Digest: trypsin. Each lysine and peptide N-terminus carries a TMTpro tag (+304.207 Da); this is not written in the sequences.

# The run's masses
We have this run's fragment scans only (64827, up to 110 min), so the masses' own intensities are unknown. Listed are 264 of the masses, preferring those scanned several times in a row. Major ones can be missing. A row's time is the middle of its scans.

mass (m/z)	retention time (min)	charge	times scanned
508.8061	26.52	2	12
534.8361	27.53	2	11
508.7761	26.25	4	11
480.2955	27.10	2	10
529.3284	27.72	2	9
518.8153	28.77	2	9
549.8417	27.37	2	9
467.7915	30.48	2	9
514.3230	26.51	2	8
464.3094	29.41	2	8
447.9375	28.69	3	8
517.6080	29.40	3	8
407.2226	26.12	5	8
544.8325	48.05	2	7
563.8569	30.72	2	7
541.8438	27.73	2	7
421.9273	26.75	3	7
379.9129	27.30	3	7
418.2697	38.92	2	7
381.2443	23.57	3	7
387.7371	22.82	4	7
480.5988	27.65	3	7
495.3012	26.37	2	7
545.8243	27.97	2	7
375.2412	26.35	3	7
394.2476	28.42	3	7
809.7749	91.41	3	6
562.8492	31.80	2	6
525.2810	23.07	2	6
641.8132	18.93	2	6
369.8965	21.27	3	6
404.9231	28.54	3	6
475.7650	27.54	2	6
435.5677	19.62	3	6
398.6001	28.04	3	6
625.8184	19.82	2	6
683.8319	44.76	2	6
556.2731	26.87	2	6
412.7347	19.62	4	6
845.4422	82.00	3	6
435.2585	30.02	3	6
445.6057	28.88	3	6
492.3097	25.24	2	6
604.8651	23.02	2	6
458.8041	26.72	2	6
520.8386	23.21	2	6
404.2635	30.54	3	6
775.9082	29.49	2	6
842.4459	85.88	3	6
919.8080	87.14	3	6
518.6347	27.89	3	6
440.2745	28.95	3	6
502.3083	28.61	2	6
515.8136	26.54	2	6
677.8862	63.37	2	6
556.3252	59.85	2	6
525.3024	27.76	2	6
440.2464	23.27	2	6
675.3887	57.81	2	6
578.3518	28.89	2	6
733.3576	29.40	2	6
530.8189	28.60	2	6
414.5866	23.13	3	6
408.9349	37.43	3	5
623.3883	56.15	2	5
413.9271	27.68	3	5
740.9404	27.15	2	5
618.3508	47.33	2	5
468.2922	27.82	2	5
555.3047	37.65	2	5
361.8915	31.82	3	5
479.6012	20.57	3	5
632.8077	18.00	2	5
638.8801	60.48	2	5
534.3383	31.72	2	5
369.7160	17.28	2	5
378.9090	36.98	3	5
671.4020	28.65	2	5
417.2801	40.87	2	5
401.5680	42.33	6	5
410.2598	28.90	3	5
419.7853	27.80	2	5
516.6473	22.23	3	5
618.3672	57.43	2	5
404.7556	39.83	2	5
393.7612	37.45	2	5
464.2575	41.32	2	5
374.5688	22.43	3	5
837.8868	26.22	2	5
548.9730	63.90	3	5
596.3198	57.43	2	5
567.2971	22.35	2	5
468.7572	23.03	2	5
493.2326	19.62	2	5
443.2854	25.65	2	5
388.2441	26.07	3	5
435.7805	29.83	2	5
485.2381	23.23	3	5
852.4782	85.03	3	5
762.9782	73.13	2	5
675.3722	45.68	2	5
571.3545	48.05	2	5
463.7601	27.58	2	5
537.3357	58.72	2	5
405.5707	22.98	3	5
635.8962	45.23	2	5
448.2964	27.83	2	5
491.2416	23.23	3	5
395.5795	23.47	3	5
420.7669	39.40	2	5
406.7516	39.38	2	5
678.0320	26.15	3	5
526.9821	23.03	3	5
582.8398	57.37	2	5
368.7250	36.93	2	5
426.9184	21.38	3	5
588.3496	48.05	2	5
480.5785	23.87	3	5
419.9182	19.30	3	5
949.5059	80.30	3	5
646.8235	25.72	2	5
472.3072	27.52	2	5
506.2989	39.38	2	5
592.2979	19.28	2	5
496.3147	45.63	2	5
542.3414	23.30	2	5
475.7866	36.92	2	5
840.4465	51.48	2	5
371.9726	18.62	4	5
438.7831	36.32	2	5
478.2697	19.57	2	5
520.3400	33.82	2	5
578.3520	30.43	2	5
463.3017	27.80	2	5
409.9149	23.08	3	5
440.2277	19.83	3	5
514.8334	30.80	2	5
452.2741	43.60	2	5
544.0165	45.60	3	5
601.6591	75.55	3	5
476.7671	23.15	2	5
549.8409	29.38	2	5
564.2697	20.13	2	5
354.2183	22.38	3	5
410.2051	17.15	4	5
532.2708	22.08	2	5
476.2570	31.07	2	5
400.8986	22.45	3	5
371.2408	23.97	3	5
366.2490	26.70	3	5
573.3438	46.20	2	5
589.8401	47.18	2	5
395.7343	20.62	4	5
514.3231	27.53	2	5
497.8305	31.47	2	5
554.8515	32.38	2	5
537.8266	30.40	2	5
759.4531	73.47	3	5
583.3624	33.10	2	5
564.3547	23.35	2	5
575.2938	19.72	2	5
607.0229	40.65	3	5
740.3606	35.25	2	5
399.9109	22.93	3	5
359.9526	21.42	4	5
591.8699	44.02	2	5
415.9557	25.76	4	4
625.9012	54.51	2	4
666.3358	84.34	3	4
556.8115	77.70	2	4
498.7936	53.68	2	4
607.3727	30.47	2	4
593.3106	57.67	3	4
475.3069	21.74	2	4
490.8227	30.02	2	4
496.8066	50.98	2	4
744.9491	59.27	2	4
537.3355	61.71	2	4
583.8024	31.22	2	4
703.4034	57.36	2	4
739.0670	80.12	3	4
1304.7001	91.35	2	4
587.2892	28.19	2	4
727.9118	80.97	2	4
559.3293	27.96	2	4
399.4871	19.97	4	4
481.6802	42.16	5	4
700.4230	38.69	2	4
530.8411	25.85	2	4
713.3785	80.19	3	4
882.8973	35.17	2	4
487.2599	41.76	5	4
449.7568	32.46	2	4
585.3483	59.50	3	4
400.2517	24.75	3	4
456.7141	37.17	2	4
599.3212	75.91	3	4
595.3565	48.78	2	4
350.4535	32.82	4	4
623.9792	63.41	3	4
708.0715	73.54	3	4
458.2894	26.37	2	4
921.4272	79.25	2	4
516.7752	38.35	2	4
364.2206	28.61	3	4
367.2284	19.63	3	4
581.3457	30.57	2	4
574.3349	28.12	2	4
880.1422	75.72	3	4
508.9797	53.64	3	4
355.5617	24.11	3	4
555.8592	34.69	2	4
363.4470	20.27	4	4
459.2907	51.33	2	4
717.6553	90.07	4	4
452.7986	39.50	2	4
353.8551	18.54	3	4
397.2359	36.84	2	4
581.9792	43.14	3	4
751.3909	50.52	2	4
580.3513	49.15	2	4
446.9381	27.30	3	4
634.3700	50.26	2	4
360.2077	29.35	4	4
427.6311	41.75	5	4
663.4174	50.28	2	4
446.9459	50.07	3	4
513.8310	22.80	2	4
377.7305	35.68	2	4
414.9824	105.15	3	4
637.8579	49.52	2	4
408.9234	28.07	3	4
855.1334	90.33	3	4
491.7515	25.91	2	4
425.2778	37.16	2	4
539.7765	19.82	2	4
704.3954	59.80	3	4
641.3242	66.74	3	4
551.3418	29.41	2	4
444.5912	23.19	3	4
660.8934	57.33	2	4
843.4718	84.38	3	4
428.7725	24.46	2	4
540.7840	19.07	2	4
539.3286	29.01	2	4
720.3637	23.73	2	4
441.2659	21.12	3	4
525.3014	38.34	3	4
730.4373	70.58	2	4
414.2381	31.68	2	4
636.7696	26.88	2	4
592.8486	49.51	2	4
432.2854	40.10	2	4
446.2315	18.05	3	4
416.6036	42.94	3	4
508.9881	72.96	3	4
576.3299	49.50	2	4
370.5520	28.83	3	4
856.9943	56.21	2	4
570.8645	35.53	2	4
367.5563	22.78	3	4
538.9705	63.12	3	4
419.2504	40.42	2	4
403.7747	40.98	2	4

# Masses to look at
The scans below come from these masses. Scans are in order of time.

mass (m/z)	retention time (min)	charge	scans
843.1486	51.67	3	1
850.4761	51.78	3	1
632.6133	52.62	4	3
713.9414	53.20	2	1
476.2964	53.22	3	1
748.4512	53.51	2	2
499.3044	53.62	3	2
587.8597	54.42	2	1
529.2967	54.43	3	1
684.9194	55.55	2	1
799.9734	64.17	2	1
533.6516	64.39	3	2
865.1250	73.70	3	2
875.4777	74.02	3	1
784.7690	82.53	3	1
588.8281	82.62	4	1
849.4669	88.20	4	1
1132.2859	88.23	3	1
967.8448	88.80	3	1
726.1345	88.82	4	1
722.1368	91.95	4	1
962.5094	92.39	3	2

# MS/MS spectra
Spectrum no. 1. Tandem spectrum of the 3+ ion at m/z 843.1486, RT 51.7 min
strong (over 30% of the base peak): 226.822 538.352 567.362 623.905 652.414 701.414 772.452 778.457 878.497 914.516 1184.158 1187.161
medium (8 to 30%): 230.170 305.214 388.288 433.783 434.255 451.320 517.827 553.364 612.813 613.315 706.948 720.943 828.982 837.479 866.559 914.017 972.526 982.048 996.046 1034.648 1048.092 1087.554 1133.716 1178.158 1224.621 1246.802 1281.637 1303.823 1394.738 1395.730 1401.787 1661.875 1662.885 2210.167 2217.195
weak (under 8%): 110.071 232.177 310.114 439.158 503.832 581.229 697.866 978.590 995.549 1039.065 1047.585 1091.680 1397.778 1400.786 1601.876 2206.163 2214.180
Interpreted peaks: 110.071 is H immonium, 305.214 is cleaved tag, 310.114 is int GHD, 433.783 is b2++, 434.255 is b1, 439.158 is int GHDE, 451.320 is y1, 517.827 is b4++, 538.352 is y2, 567.362 is b5++, 612.813 is y8++, 613.315 is y8++ isotope, 623.905 is b6++, 652.414 is b7++, 697.866 is y10++, 701.414 is y3, 720.943 is b8++, 772.452 is y4, 778.457 is b9++, 837.479 is prec-NH3+++, 866.559 is b2, 878.497 is b11++, 914.017 is b12++, 914.516 is b12++ isotope, 972.526 is y6, 995.549 is b13++, 996.046 is b13++ isotope, 1034.648 is b4, 1039.065 is b14++, 1047.585 is y14++, 1087.554 is y7, 1133.716 is b5, 1224.621 is y8, 1246.802 is b6, 1281.637 is y9, 1303.823 is b7, 1661.875 is y13, 1662.885 is y13 isotope
Match: EKPAVLGHDEAAYSK 0.99

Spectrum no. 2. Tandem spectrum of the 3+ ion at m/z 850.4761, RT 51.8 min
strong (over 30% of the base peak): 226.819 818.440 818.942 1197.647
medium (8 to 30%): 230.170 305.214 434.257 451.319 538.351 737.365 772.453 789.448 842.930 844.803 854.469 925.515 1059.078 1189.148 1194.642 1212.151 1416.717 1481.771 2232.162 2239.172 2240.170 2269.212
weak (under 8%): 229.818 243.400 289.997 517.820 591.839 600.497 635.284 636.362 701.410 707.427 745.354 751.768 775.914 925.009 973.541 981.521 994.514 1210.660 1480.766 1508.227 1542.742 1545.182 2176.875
Against scan 1, the neutral mass is about 21.98 Da heavier. Recurring here: scan 1's b1, y1, y2, y3 and y4. Moved by the same mass, divided by the ion's charge: that scan's b9++ to 789.448, b12++ to 925.009.
Interpreted peaks: 305.214 is cleaved tag, 434.257 is b1, 451.319 is y1, 538.351 is y2, 701.410 is y3, 772.453 is y4, 789.448 is b9++, 844.803 is prec-NH3+++, 925.009 is b12++, 925.515 is b12++ isotope, 1416.717 is y10
Match: EKPAVLGHDEAAYSK with a sodium ion in place of a proton (+21.982 Da) (unlocalised) 0.90

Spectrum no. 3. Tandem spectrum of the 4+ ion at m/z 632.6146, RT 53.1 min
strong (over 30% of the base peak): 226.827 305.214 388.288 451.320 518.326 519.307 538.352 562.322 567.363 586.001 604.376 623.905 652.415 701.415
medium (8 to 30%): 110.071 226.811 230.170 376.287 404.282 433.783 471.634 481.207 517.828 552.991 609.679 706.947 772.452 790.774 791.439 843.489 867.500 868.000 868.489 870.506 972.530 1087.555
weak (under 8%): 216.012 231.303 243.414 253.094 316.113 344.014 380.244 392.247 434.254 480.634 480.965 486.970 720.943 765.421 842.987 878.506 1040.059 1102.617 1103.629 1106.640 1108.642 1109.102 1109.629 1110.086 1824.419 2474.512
The same neutral mass as scan 1, at another charge. Shared peaks include that scan's b8++, b11++, y1, y2, y3, y4, y6 and y7.
Interpreted peaks: 110.071 is H immonium, 253.094 is int HD, 305.214 is cleaved tag, 316.113 is int DEA, 433.783 is b2++, 434.254 is b1, 451.320 is y1, 480.965 is b8+++, 517.828 is b4++, 519.307 is b9+++, 538.352 is y2, 562.322 is b10+++, 567.363 is b5++, 586.001 is b11+++, 609.679 is b12+++, 623.905 is b6++, 652.415 is b7++, 701.415 is y3, 720.943 is b8++, 772.452 is y4, 842.987 is b10++, 843.489 is y5, 878.506 is b11++, 972.530 is y6, 1087.555 is y7
Match: EKPAVLGHDEAAYSK 0.99

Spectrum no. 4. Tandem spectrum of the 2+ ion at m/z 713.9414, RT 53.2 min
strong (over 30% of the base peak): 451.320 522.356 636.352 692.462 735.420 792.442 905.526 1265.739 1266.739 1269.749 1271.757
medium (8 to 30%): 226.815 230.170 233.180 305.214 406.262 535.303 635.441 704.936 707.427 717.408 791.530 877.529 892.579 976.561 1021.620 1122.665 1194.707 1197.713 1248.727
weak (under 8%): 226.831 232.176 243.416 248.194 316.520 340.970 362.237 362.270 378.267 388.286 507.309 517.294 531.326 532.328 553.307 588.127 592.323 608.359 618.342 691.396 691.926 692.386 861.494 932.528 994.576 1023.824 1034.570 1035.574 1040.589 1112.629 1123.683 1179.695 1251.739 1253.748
Interpreted peaks: 305.214 is cleaved tag, 378.267 is a1, 406.262 is b1, 451.320 is y1, 507.309 is a2, 517.294 is b2-H2O, 522.356 is y2, 535.303 is b2, 608.359 is a3, 618.342 is b3-H2O, 635.441 is y3, 636.352 is b3, 692.462 is y4, 704.936 is prec-H2O++, 707.427 is a4, 717.408 is b4-H2O, 735.420 is b4, 791.530 is y5, 792.442 is b5, 877.529 is a6, 892.579 is y6, 905.526 is b6, 976.561 is b7, 1021.620 is y7
Match: TETVGLAK 0.99

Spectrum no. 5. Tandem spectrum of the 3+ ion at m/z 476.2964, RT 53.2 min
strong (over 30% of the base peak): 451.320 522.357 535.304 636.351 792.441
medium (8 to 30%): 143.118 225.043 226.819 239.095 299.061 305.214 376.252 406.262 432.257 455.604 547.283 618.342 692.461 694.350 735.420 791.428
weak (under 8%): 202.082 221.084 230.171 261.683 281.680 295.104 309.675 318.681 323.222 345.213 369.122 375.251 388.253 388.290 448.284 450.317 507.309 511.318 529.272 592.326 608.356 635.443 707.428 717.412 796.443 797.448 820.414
The same neutral mass as scan 4, in a different charge state and at about the same time. Shared peaks include that scan's b2, b3, b4, b5, y1, y2, y3 and y4.
Interpreted peaks: 261.683 is y2++, 305.214 is cleaved tag, 406.262 is b1, 451.320 is y1, 507.309 is a2, 511.318 is y7++, 522.357 is y2, 535.304 is b2, 608.356 is a3, 618.342 is b3-H2O, 635.443 is y3, 636.351 is b3, 692.461 is y4, 707.428 is a4, 717.412 is b4-H2O, 735.420 is b4, 792.441 is b5
Match: TETVGLAK 0.99

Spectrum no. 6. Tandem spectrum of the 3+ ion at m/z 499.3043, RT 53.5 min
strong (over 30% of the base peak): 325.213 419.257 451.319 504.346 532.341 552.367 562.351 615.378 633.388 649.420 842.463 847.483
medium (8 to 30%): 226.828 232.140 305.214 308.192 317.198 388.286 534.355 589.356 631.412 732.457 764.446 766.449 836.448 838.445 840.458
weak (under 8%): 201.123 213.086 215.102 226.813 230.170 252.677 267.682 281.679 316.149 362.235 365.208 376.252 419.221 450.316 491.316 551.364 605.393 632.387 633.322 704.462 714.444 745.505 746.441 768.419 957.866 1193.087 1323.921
Interpreted peaks: 201.123 is int TV, 213.086 is int DP, 215.102 is int VD, 267.682 is y2-H2O++, 305.214 is cleaved tag, 316.149 is int TVD, 325.213 is y3++, 362.235 is b1, 419.257 is b2, 451.319 is y1, 504.346 is a3, 532.341 is b3, 534.355 is y2-H2O, 552.367 is y2, 605.393 is a4, 615.378 is b4-H2O, 631.412 is y3-H2O, 632.387 is y3-NH3, 633.388 is b4, 649.420 is y3, 704.462 is a5, 714.444 is b5-H2O, 732.457 is b5, 746.441 is y4-H2O, 764.446 is y4, 847.483 is b6
Match: GGITVDPTK 0.99

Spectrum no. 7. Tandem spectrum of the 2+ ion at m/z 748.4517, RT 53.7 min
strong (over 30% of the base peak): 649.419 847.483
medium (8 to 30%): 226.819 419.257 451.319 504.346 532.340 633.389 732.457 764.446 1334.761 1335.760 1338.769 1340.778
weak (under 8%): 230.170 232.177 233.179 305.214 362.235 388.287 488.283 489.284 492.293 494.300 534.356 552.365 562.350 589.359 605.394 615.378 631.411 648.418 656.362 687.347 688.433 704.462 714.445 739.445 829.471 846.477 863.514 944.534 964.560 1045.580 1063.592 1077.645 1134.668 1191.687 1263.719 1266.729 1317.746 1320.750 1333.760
Same neutral mass as scan 6, at another charge and at about the same time. Shared peaks include scan 6's b3, b4, b5, b6, y1, y2, y3 and y4.
Interpreted peaks: 305.214 is cleaved tag, 362.235 is b1, 419.257 is b2, 451.319 is y1, 504.346 is a3, 532.340 is b3, 534.356 is y2-H2O, 552.365 is y2, 605.394 is a4, 615.378 is b4-H2O, 631.411 is y3-H2O, 633.389 is b4, 649.419 is y3, 704.462 is a5, 714.445 is b5-H2O, 732.457 is b5, 739.445 is prec-H2O++, 764.446 is y4, 829.471 is b6-H2O, 847.483 is b6, 863.514 is y5, 944.534 is b7, 964.560 is y6, 1045.580 is b8, 1077.645 is y7, 1134.668 is y8
Match: GGITVDPTK 0.99

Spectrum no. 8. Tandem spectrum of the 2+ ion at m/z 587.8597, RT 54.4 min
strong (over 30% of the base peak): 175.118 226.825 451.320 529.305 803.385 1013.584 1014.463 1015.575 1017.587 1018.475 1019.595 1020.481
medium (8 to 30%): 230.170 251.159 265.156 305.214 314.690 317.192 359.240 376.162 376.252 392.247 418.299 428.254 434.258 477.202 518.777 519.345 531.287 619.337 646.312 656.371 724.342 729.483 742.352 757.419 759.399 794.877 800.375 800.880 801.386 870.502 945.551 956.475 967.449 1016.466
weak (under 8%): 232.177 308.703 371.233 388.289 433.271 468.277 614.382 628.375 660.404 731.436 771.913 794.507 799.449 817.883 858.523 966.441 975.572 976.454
Interpreted peaks: 175.118 is y1, 305.214 is cleaved tag, 317.192 is y3, 418.299 is b1, 519.345 is b2, 656.371 is y6, 729.483 is b4, 757.419 is y7, 858.523 is b5
Match: LTPIEAAR 0.90

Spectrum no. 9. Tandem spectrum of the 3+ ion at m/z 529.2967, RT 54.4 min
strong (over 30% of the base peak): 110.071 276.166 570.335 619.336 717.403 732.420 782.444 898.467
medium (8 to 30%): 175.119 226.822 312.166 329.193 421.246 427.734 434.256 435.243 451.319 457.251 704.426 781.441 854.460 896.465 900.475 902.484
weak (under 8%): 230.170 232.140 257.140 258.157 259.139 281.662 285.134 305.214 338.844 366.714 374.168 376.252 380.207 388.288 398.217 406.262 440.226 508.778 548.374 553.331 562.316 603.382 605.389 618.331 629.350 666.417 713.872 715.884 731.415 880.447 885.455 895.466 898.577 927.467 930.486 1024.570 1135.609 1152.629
Interpreted peaks: 110.071 is H immonium, 175.119 is y1, 232.140 is y2, 257.140 is int HF-CO, 285.134 is int HF, 305.214 is cleaved tag, 312.166 is y3-NH3, 329.193 is y3, 398.217 is int LHF, 406.262 is a1, 427.734 is y7++, 434.256 is b1, 435.243 is b5++, 440.226 is y4-NH3, 457.251 is y4, 508.778 is b6++, 562.316 is b2, 570.335 is y5, 619.336 is b3, 629.350 is b8++, 704.426 is a4, 717.403 is y6, 732.420 is b4, 854.460 is y7, 1024.570 is y9, 1135.609 is y10-NH3, 1152.629 is y10
Match: EQGLHFIQPGR 0.99

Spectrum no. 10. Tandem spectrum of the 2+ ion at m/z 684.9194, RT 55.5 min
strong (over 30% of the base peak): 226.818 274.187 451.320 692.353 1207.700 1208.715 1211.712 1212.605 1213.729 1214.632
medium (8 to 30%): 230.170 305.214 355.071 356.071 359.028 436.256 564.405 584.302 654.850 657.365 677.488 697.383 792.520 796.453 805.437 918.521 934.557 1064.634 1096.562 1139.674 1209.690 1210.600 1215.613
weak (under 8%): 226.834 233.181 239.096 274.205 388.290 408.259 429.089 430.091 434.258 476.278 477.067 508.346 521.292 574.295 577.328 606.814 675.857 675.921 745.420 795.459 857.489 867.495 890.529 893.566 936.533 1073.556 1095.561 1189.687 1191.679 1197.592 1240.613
Interpreted peaks: 305.214 is cleaved tag, 451.320 is y1, 476.278 is b2, 564.405 is y2, 577.328 is b3, 675.921 is prec-H2O++, 677.488 is y3, 692.353 is b4, 792.520 is y4, 805.437 is b5, 890.529 is a6, 893.566 is y5, 918.521 is b6
Match: GNTDLLK 0.98

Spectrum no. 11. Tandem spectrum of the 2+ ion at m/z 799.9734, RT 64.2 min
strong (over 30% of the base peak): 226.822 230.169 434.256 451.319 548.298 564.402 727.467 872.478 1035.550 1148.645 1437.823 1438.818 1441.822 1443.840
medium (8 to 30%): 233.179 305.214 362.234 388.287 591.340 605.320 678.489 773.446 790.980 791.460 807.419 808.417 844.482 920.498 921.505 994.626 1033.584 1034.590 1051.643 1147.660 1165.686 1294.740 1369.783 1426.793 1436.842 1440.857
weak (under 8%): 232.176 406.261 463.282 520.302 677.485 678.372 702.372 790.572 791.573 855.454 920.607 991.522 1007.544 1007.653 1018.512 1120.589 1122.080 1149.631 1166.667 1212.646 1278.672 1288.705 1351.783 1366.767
Interpreted peaks: 305.214 is cleaved tag, 406.261 is a1, 434.256 is b1, 451.319 is y1, 520.302 is a2, 548.298 is b2, 564.402 is y2, 605.320 is b3, 702.372 is b4, 727.467 is y3, 791.460 is prec-NH3++, 844.482 is a6, 855.454 is b6-NH3, 872.478 is b6, 994.626 is y6, 1007.544 is a7, 1018.512 is b7-NH3, 1035.550 is b7, 1051.643 is y7, 1165.686 is y8
Match: ENGPVAYLK 0.99
Likely interfering peptide: GTQSELLIK (2+), giving 463.282 is b2, 591.340 is b3, 677.485 is y3, 678.372 is b4, 790.572 is y4, 807.419 is b5, 920.498 is b6, 1033.584 is b7

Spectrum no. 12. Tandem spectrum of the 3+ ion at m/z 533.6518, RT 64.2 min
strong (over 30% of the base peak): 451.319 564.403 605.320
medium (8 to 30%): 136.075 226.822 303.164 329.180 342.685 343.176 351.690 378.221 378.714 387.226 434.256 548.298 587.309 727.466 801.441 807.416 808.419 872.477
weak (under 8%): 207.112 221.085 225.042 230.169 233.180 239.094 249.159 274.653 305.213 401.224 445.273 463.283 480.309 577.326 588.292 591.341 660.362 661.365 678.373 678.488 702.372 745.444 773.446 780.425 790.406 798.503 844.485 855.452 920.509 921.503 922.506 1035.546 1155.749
The same neutral mass as scan 11, in a different charge state and at about the same time. Shared peaks include that scan's b2, b3, b4, b6, b7, y1, y2 and y3.
Interpreted peaks: 136.075 is Y immonium, 305.213 is cleaved tag, 434.256 is b1, 451.319 is y1, 548.298 is b2, 564.403 is y2, 577.326 is a3, 587.309 is b3-H2O, 588.292 is b3-NH3, 605.320 is b3, 702.372 is b4, 727.466 is y3, 773.446 is a5, 798.503 is y4, 801.441 is b5, 844.485 is a6, 855.452 is b6-NH3, 872.477 is b6, 1035.546 is b7
Match: ENGPVAYLK 0.99

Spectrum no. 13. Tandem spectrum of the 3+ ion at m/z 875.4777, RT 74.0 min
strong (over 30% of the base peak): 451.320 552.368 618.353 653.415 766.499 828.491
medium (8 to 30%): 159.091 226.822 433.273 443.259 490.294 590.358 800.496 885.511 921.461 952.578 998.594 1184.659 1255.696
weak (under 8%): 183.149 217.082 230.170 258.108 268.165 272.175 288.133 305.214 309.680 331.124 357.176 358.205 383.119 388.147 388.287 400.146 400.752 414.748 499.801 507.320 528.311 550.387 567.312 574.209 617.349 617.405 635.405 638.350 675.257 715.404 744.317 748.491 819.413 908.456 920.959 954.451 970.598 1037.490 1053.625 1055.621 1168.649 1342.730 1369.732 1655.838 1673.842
Interpreted peaks: 159.091 is W immonium, 217.082 is int DT, 258.108 is int GEA, 268.165 is int PIG, 288.133 is int TW, 305.214 is cleaved tag, 331.124 is int NDT, 357.176 is int GLGE, 388.147 is int ASND, 433.273 is b1, 451.320 is y1, 490.294 is b2, 552.368 is y2, 567.312 is int PIGLGE, 590.358 is a3, 618.353 is b3, 635.405 is y3-H2O, 653.415 is y3, 715.404 is b4, 748.491 is y4-H2O, 766.499 is y4, 800.496 is a5, 828.491 is b5, 885.511 is b6, 952.578 is y5, 970.598 is a7, 998.594 is b7, 1053.625 is y6, 1055.621 is b8, 1168.649 is y7, 1184.659 is b9, 1255.696 is b10, 1342.730 is b11, 1369.732 is y9
Match: QGQPIGLGEASNDTWITTK 0.99

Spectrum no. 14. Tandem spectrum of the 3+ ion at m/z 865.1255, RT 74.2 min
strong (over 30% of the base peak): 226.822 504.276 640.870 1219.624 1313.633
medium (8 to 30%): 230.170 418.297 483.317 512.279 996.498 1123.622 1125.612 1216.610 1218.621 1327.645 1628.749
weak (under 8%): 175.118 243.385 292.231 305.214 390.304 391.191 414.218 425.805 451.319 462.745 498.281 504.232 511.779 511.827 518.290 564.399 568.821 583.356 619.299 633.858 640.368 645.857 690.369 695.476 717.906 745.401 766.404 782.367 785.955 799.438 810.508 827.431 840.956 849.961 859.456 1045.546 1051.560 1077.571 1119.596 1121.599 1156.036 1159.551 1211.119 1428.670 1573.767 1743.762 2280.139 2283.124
Interpreted peaks: 175.118 is y1, 305.214 is cleaved tag, 390.304 is a1, 391.191 is y3, 418.297 is b1, 425.805 is b2++, 504.276 is y4, 583.356 is b5++, 619.299 is y5, 640.870 is b6++, 717.906 is b8++, 782.367 is y6, 799.438 is b9++, 840.956 is b10-H2O++, 849.961 is b10++, 859.456 is prec-NH3+++, 996.498 is y8, 1045.546 is b13++, 1159.551 is y9, 1313.633 is y11, 1428.670 is y12, 1743.762 is y15
Match: LKEGEDPGYTLYDLSER 0.99

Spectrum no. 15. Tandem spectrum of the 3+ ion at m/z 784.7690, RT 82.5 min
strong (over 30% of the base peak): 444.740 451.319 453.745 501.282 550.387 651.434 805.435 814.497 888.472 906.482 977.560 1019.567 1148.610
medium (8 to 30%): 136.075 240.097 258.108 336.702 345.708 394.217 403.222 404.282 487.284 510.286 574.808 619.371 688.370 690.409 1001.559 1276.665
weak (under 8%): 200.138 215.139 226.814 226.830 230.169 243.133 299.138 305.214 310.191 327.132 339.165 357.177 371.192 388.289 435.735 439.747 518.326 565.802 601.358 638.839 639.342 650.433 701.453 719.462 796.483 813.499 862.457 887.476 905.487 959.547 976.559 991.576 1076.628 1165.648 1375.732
Interpreted peaks: 136.075 is Y immonium, 215.139 is int TI, 240.097 is int EQ-H2O, 243.133 is int IE, 258.108 is int EQ, 299.138 is int YY-CO, 305.214 is cleaved tag, 327.132 is int YY, 339.165 is int EQV-H2O, 357.177 is int EQV, 371.192 is int IEQ, 404.282 is b1, 451.319 is y1, 518.326 is b3, 550.387 is y2, 601.358 is b4-H2O, 619.371 is b4, 651.434 is y3, 690.409 is b5, 796.483 is y4-H2O, 805.435 is b6, 814.497 is y4, 888.472 is b7-H2O, 906.482 is b7, 959.547 is y5-H2O, 977.560 is y5, 991.576 is a8, 1001.559 is b8-H2O, 1019.567 is b8, 1076.628 is y6, 1148.610 is b9, 1276.665 is b10, 1375.732 is b11
Match: VGGTADTIEQVYYTVK 0.99

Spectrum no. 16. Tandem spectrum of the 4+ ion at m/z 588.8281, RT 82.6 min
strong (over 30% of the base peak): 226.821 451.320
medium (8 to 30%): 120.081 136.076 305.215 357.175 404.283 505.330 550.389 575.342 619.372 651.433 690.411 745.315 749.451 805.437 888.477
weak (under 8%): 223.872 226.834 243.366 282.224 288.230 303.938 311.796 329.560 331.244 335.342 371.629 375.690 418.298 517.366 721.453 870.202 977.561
The same neutral mass as scan 15, in a different charge state and at about the same time. Recurring here: scan 15's b1, b4, b5, b6, y1, y2, y3 and y5.
Interpreted peaks: 136.076 is Y immonium, 305.215 is cleaved tag, 357.175 is int EQV, 404.283 is b1, 451.320 is y1, 550.389 is y2, 619.372 is b4, 651.433 is y3, 690.411 is b5, 805.437 is b6, 888.477 is b7-H2O, 977.561 is y5
Match: VGGTADTIEQVYYTVK 0.99

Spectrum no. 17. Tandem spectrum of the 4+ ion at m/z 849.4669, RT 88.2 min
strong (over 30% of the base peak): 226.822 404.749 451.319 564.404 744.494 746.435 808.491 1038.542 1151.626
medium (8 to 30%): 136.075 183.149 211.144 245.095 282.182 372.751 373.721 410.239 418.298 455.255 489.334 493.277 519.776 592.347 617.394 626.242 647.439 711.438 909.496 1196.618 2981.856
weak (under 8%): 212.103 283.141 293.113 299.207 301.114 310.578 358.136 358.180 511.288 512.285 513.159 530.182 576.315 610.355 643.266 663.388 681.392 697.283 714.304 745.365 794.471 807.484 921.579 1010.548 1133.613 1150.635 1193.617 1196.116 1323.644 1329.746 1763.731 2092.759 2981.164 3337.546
Interpreted peaks: 136.075 is Y immonium, 183.149 is int IP-CO, 211.144 is int IP, 245.095 is int PM(+15.99), 282.182 is int PLA, 293.113 is int EY, 301.114 is int AND, 358.136 is int DGAN, 358.180 is int LPM(+15.99), 372.751 is y4-CH4SO++, 404.749 is y4++, 410.239 is int PLAQ, 418.298 is b1, 451.319 is y1, 489.334 is b2, 511.288 is int PLAQT, 564.404 is y2, 610.355 is int PLAQTV, 617.394 is b3, 647.439 is y3-CH4SO, 711.438 is y3, 744.494 is y4-CH4SO, 746.435 is b4, 808.491 is y4, 909.496 is b5, 921.579 is y5, 1010.548 is a6, 1038.542 is b6, 1133.613 is b7-H2O, 1150.635 is y7, 1151.626 is b7
Match: LAQEYEIPLAQTVAIGDGANDLPM(+15.99)IK 0.99

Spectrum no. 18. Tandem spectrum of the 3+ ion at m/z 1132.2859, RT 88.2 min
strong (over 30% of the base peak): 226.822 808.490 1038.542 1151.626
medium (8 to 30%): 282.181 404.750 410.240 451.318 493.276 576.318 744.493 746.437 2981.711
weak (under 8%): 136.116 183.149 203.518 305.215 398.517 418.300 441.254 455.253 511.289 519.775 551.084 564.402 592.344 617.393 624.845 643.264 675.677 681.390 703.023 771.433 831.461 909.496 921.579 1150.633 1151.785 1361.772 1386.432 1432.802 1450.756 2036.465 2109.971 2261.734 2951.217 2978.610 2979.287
The same neutral mass as scan 17, at another charge and at about the same time. The peaks in common include scan 17's b6, b7, y1, y2, y4, y4++, y5 and y7.
Interpreted peaks: 282.181 is int PLA, 305.215 is cleaved tag, 404.750 is y4++, 410.240 is int PLAQ, 418.300 is b1, 451.318 is y1, 511.289 is int PLAQT, 564.402 is y2, 617.393 is b3, 744.493 is y4-CH4SO, 746.437 is b4, 808.490 is y4, 909.496 is b5, 921.579 is y5, 1038.542 is b6, 1150.633 is y7, 1151.626 is b7, 1361.772 is b9, 1432.802 is b10, 1450.756 is y11
Match: LAQEYEIPLAQTVAIGDGANDLPM(+15.99)IK 0.99

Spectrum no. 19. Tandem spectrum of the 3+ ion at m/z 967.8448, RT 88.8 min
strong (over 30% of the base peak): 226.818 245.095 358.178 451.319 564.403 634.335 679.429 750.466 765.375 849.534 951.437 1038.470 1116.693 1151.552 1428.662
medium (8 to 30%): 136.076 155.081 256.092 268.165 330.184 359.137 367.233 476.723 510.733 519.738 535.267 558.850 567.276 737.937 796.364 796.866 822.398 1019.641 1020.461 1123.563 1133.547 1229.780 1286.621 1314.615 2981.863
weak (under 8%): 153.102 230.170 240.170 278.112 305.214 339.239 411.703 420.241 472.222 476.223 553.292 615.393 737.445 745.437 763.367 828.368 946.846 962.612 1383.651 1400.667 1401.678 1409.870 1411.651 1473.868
Interpreted peaks: 136.076 is Y immonium, 155.081 is int PG, 245.095 is int PM(+15.99), 268.165 is int LPG, 278.112 is int YN, 305.214 is cleaved tag, 358.178 is int PM(+15.99)L, 359.137 is int NPM(+15.99), 367.233 is int PGIV, 420.241 is b1, 451.319 is y1, 472.222 is int NPM(+15.99)L, 535.267 is b2, 558.850 is y8++, 564.403 is y2, 615.393 is y9++, 634.335 is b3, 679.429 is y3, 750.466 is y4, 765.375 is b4, 822.398 is b5, 849.534 is y5, 951.437 is b6, 962.612 is y6, 1019.641 is y7, 1020.461 is b7-H2O, 1038.470 is b7, 1116.693 is y8, 1123.563 is a8, 1133.547 is b8-H2O, 1151.552 is b8, 1229.780 is y9, 1286.621 is a9, 1314.615 is b9, 1400.667 is a10, 1401.678 is a10 isotope, 1409.870 is y11-CH4SO, 1428.662 is b10, 1473.868 is y11
Match: DDVMGESLYNPM(+15.99)LPGIVADLK 0.99

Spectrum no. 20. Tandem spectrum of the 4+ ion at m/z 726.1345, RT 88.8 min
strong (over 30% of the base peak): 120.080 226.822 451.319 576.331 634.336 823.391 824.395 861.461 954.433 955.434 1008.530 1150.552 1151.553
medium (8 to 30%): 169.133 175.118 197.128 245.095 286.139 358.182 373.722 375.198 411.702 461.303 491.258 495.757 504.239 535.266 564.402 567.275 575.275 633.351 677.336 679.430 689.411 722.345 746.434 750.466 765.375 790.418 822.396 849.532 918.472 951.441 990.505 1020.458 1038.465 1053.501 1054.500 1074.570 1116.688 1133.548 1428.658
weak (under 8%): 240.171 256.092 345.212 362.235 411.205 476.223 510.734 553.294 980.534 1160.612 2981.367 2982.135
The same neutral mass as scan 19, at another charge and at about the same time. Recurring here: scan 19's b8, b10, y1, y2, y3, y4, y5 and y8.
Interpreted peaks: 286.139 is int VAD, 451.319 is y1, 535.266 is b2, 553.294 is int PGIVAD, 564.402 is y2, 634.336 is b3, 679.430 is y3, 750.466 is y4, 765.375 is b4, 822.396 is b5, 849.532 is y5, 951.441 is b6, 1020.458 is b7-H2O, 1038.465 is b7, 1116.688 is y8, 1133.548 is b8-H2O, 1151.553 is b8, 1428.658 is b10
Match: DDVMGESLYNPM(+15.99)LPGIVADLK 0.99

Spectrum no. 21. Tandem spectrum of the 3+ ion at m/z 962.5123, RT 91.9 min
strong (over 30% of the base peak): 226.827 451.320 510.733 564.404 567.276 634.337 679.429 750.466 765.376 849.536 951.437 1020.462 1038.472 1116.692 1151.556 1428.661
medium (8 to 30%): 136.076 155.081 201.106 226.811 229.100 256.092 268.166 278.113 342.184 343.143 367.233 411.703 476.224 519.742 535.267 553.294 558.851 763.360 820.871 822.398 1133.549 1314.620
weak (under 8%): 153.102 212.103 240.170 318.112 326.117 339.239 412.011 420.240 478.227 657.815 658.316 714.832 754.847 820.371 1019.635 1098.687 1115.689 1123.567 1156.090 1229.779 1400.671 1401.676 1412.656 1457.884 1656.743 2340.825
Against scan 20, the neutral mass is about 15.99 Da lighter. Recurring here: scan 20's b8, b10, y1, y2, y3, y4, y5 and y8.
Interpreted peaks: 136.076 is Y immonium, 155.081 is int PG, 201.106 is int PM-CO, 212.103 is int NP, 229.100 is int PM, 268.166 is int LPG, 278.113 is int YN, 318.112 is int MGE, 342.184 is int PML, 343.143 is int NPM, 367.233 is int PGIV, 420.240 is b1, 451.320 is y1, 478.227 is int SLYN, 535.267 is b2, 553.294 is int PGIVAD, 558.851 is y8++, 564.404 is y2, 634.337 is b3, 679.429 is y3, 750.466 is y4, 765.376 is b4, 822.398 is b5, 849.536 is y5, 951.437 is b6, 1019.635 is y7, 1020.462 is b7-H2O, 1038.472 is b7, 1098.687 is y8-H2O, 1116.692 is y8, 1123.567 is a8, 1133.549 is b8-H2O, 1151.556 is b8, 1229.779 is y9, 1314.620 is b9, 1400.671 is a10, 1401.676 is a10 isotope, 1428.661 is b10, 1457.884 is y11, 1656.743 is b12
Match: DDVMGESLYNPMLPGIVADLK 0.99

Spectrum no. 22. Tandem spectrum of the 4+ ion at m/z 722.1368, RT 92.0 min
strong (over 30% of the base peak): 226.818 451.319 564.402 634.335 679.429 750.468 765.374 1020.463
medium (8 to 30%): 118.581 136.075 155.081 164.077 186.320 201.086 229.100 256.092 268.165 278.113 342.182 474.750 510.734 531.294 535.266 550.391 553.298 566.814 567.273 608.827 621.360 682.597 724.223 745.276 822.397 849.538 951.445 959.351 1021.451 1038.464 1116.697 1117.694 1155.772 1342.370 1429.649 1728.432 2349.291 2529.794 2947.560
Same neutral mass as scan 21, at another charge and at about the same time. Recurring here: that scan's b6, b7, y1, y2, y3, y4, y5 and y8.
Interpreted peaks: 136.075 is Y immonium, 155.081 is int PG, 229.100 is int PM, 268.165 is int LPG, 278.113 is int YN, 342.182 is int PML, 451.319 is y1, 535.266 is b2, 553.298 is int PGIVAD, 564.402 is y2, 634.335 is b3, 679.429 is y3, 750.468 is y4, 765.374 is b4, 822.397 is b5, 849.538 is y5, 951.445 is b6, 1020.463 is b7-H2O, 1038.464 is b7, 1116.697 is y8, 1117.694 is y8 isotope
Match: DDVMGESLYNPMLPGIVADLK 0.99

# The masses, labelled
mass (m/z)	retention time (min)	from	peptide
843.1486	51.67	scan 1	EKPAVLGHDEAAYSK
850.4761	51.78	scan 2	EKPAVLGHDEAAYSK, carrying a sodium ion in place of a proton (+21.982 Da) at an undetermined site
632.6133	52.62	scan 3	EKPAVLGHDEAAYSK
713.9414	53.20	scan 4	TETVGLAK
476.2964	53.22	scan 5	TETVGLAK
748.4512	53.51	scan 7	GGITVDPTK
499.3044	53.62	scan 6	GGITVDPTK
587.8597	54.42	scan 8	LTPIEAAR
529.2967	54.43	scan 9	EQGLHFIQPGR
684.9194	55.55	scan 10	GNTDLLK
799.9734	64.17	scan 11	ENGPVAYLK
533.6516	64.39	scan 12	ENGPVAYLK
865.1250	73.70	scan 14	LKEGEDPGYTLYDLSER
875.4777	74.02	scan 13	QGQPIGLGEASNDTWITTK
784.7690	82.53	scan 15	VGGTADTIEQVYYTVK
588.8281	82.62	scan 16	VGGTADTIEQVYYTVK
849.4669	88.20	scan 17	LAQEYEIPLAQTVAIGDGANDLPM(+15.99)IK
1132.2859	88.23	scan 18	LAQEYEIPLAQTVAIGDGANDLPM(+15.99)IK
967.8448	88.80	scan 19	DDVMGESLYNPM(+15.99)LPGIVADLK
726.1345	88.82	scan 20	DDVMGESLYNPM(+15.99)LPGIVADLK
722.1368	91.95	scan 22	DDVMGESLYNPMLPGIVADLK
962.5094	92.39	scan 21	DDVMGESLYNPMLPGIVADLK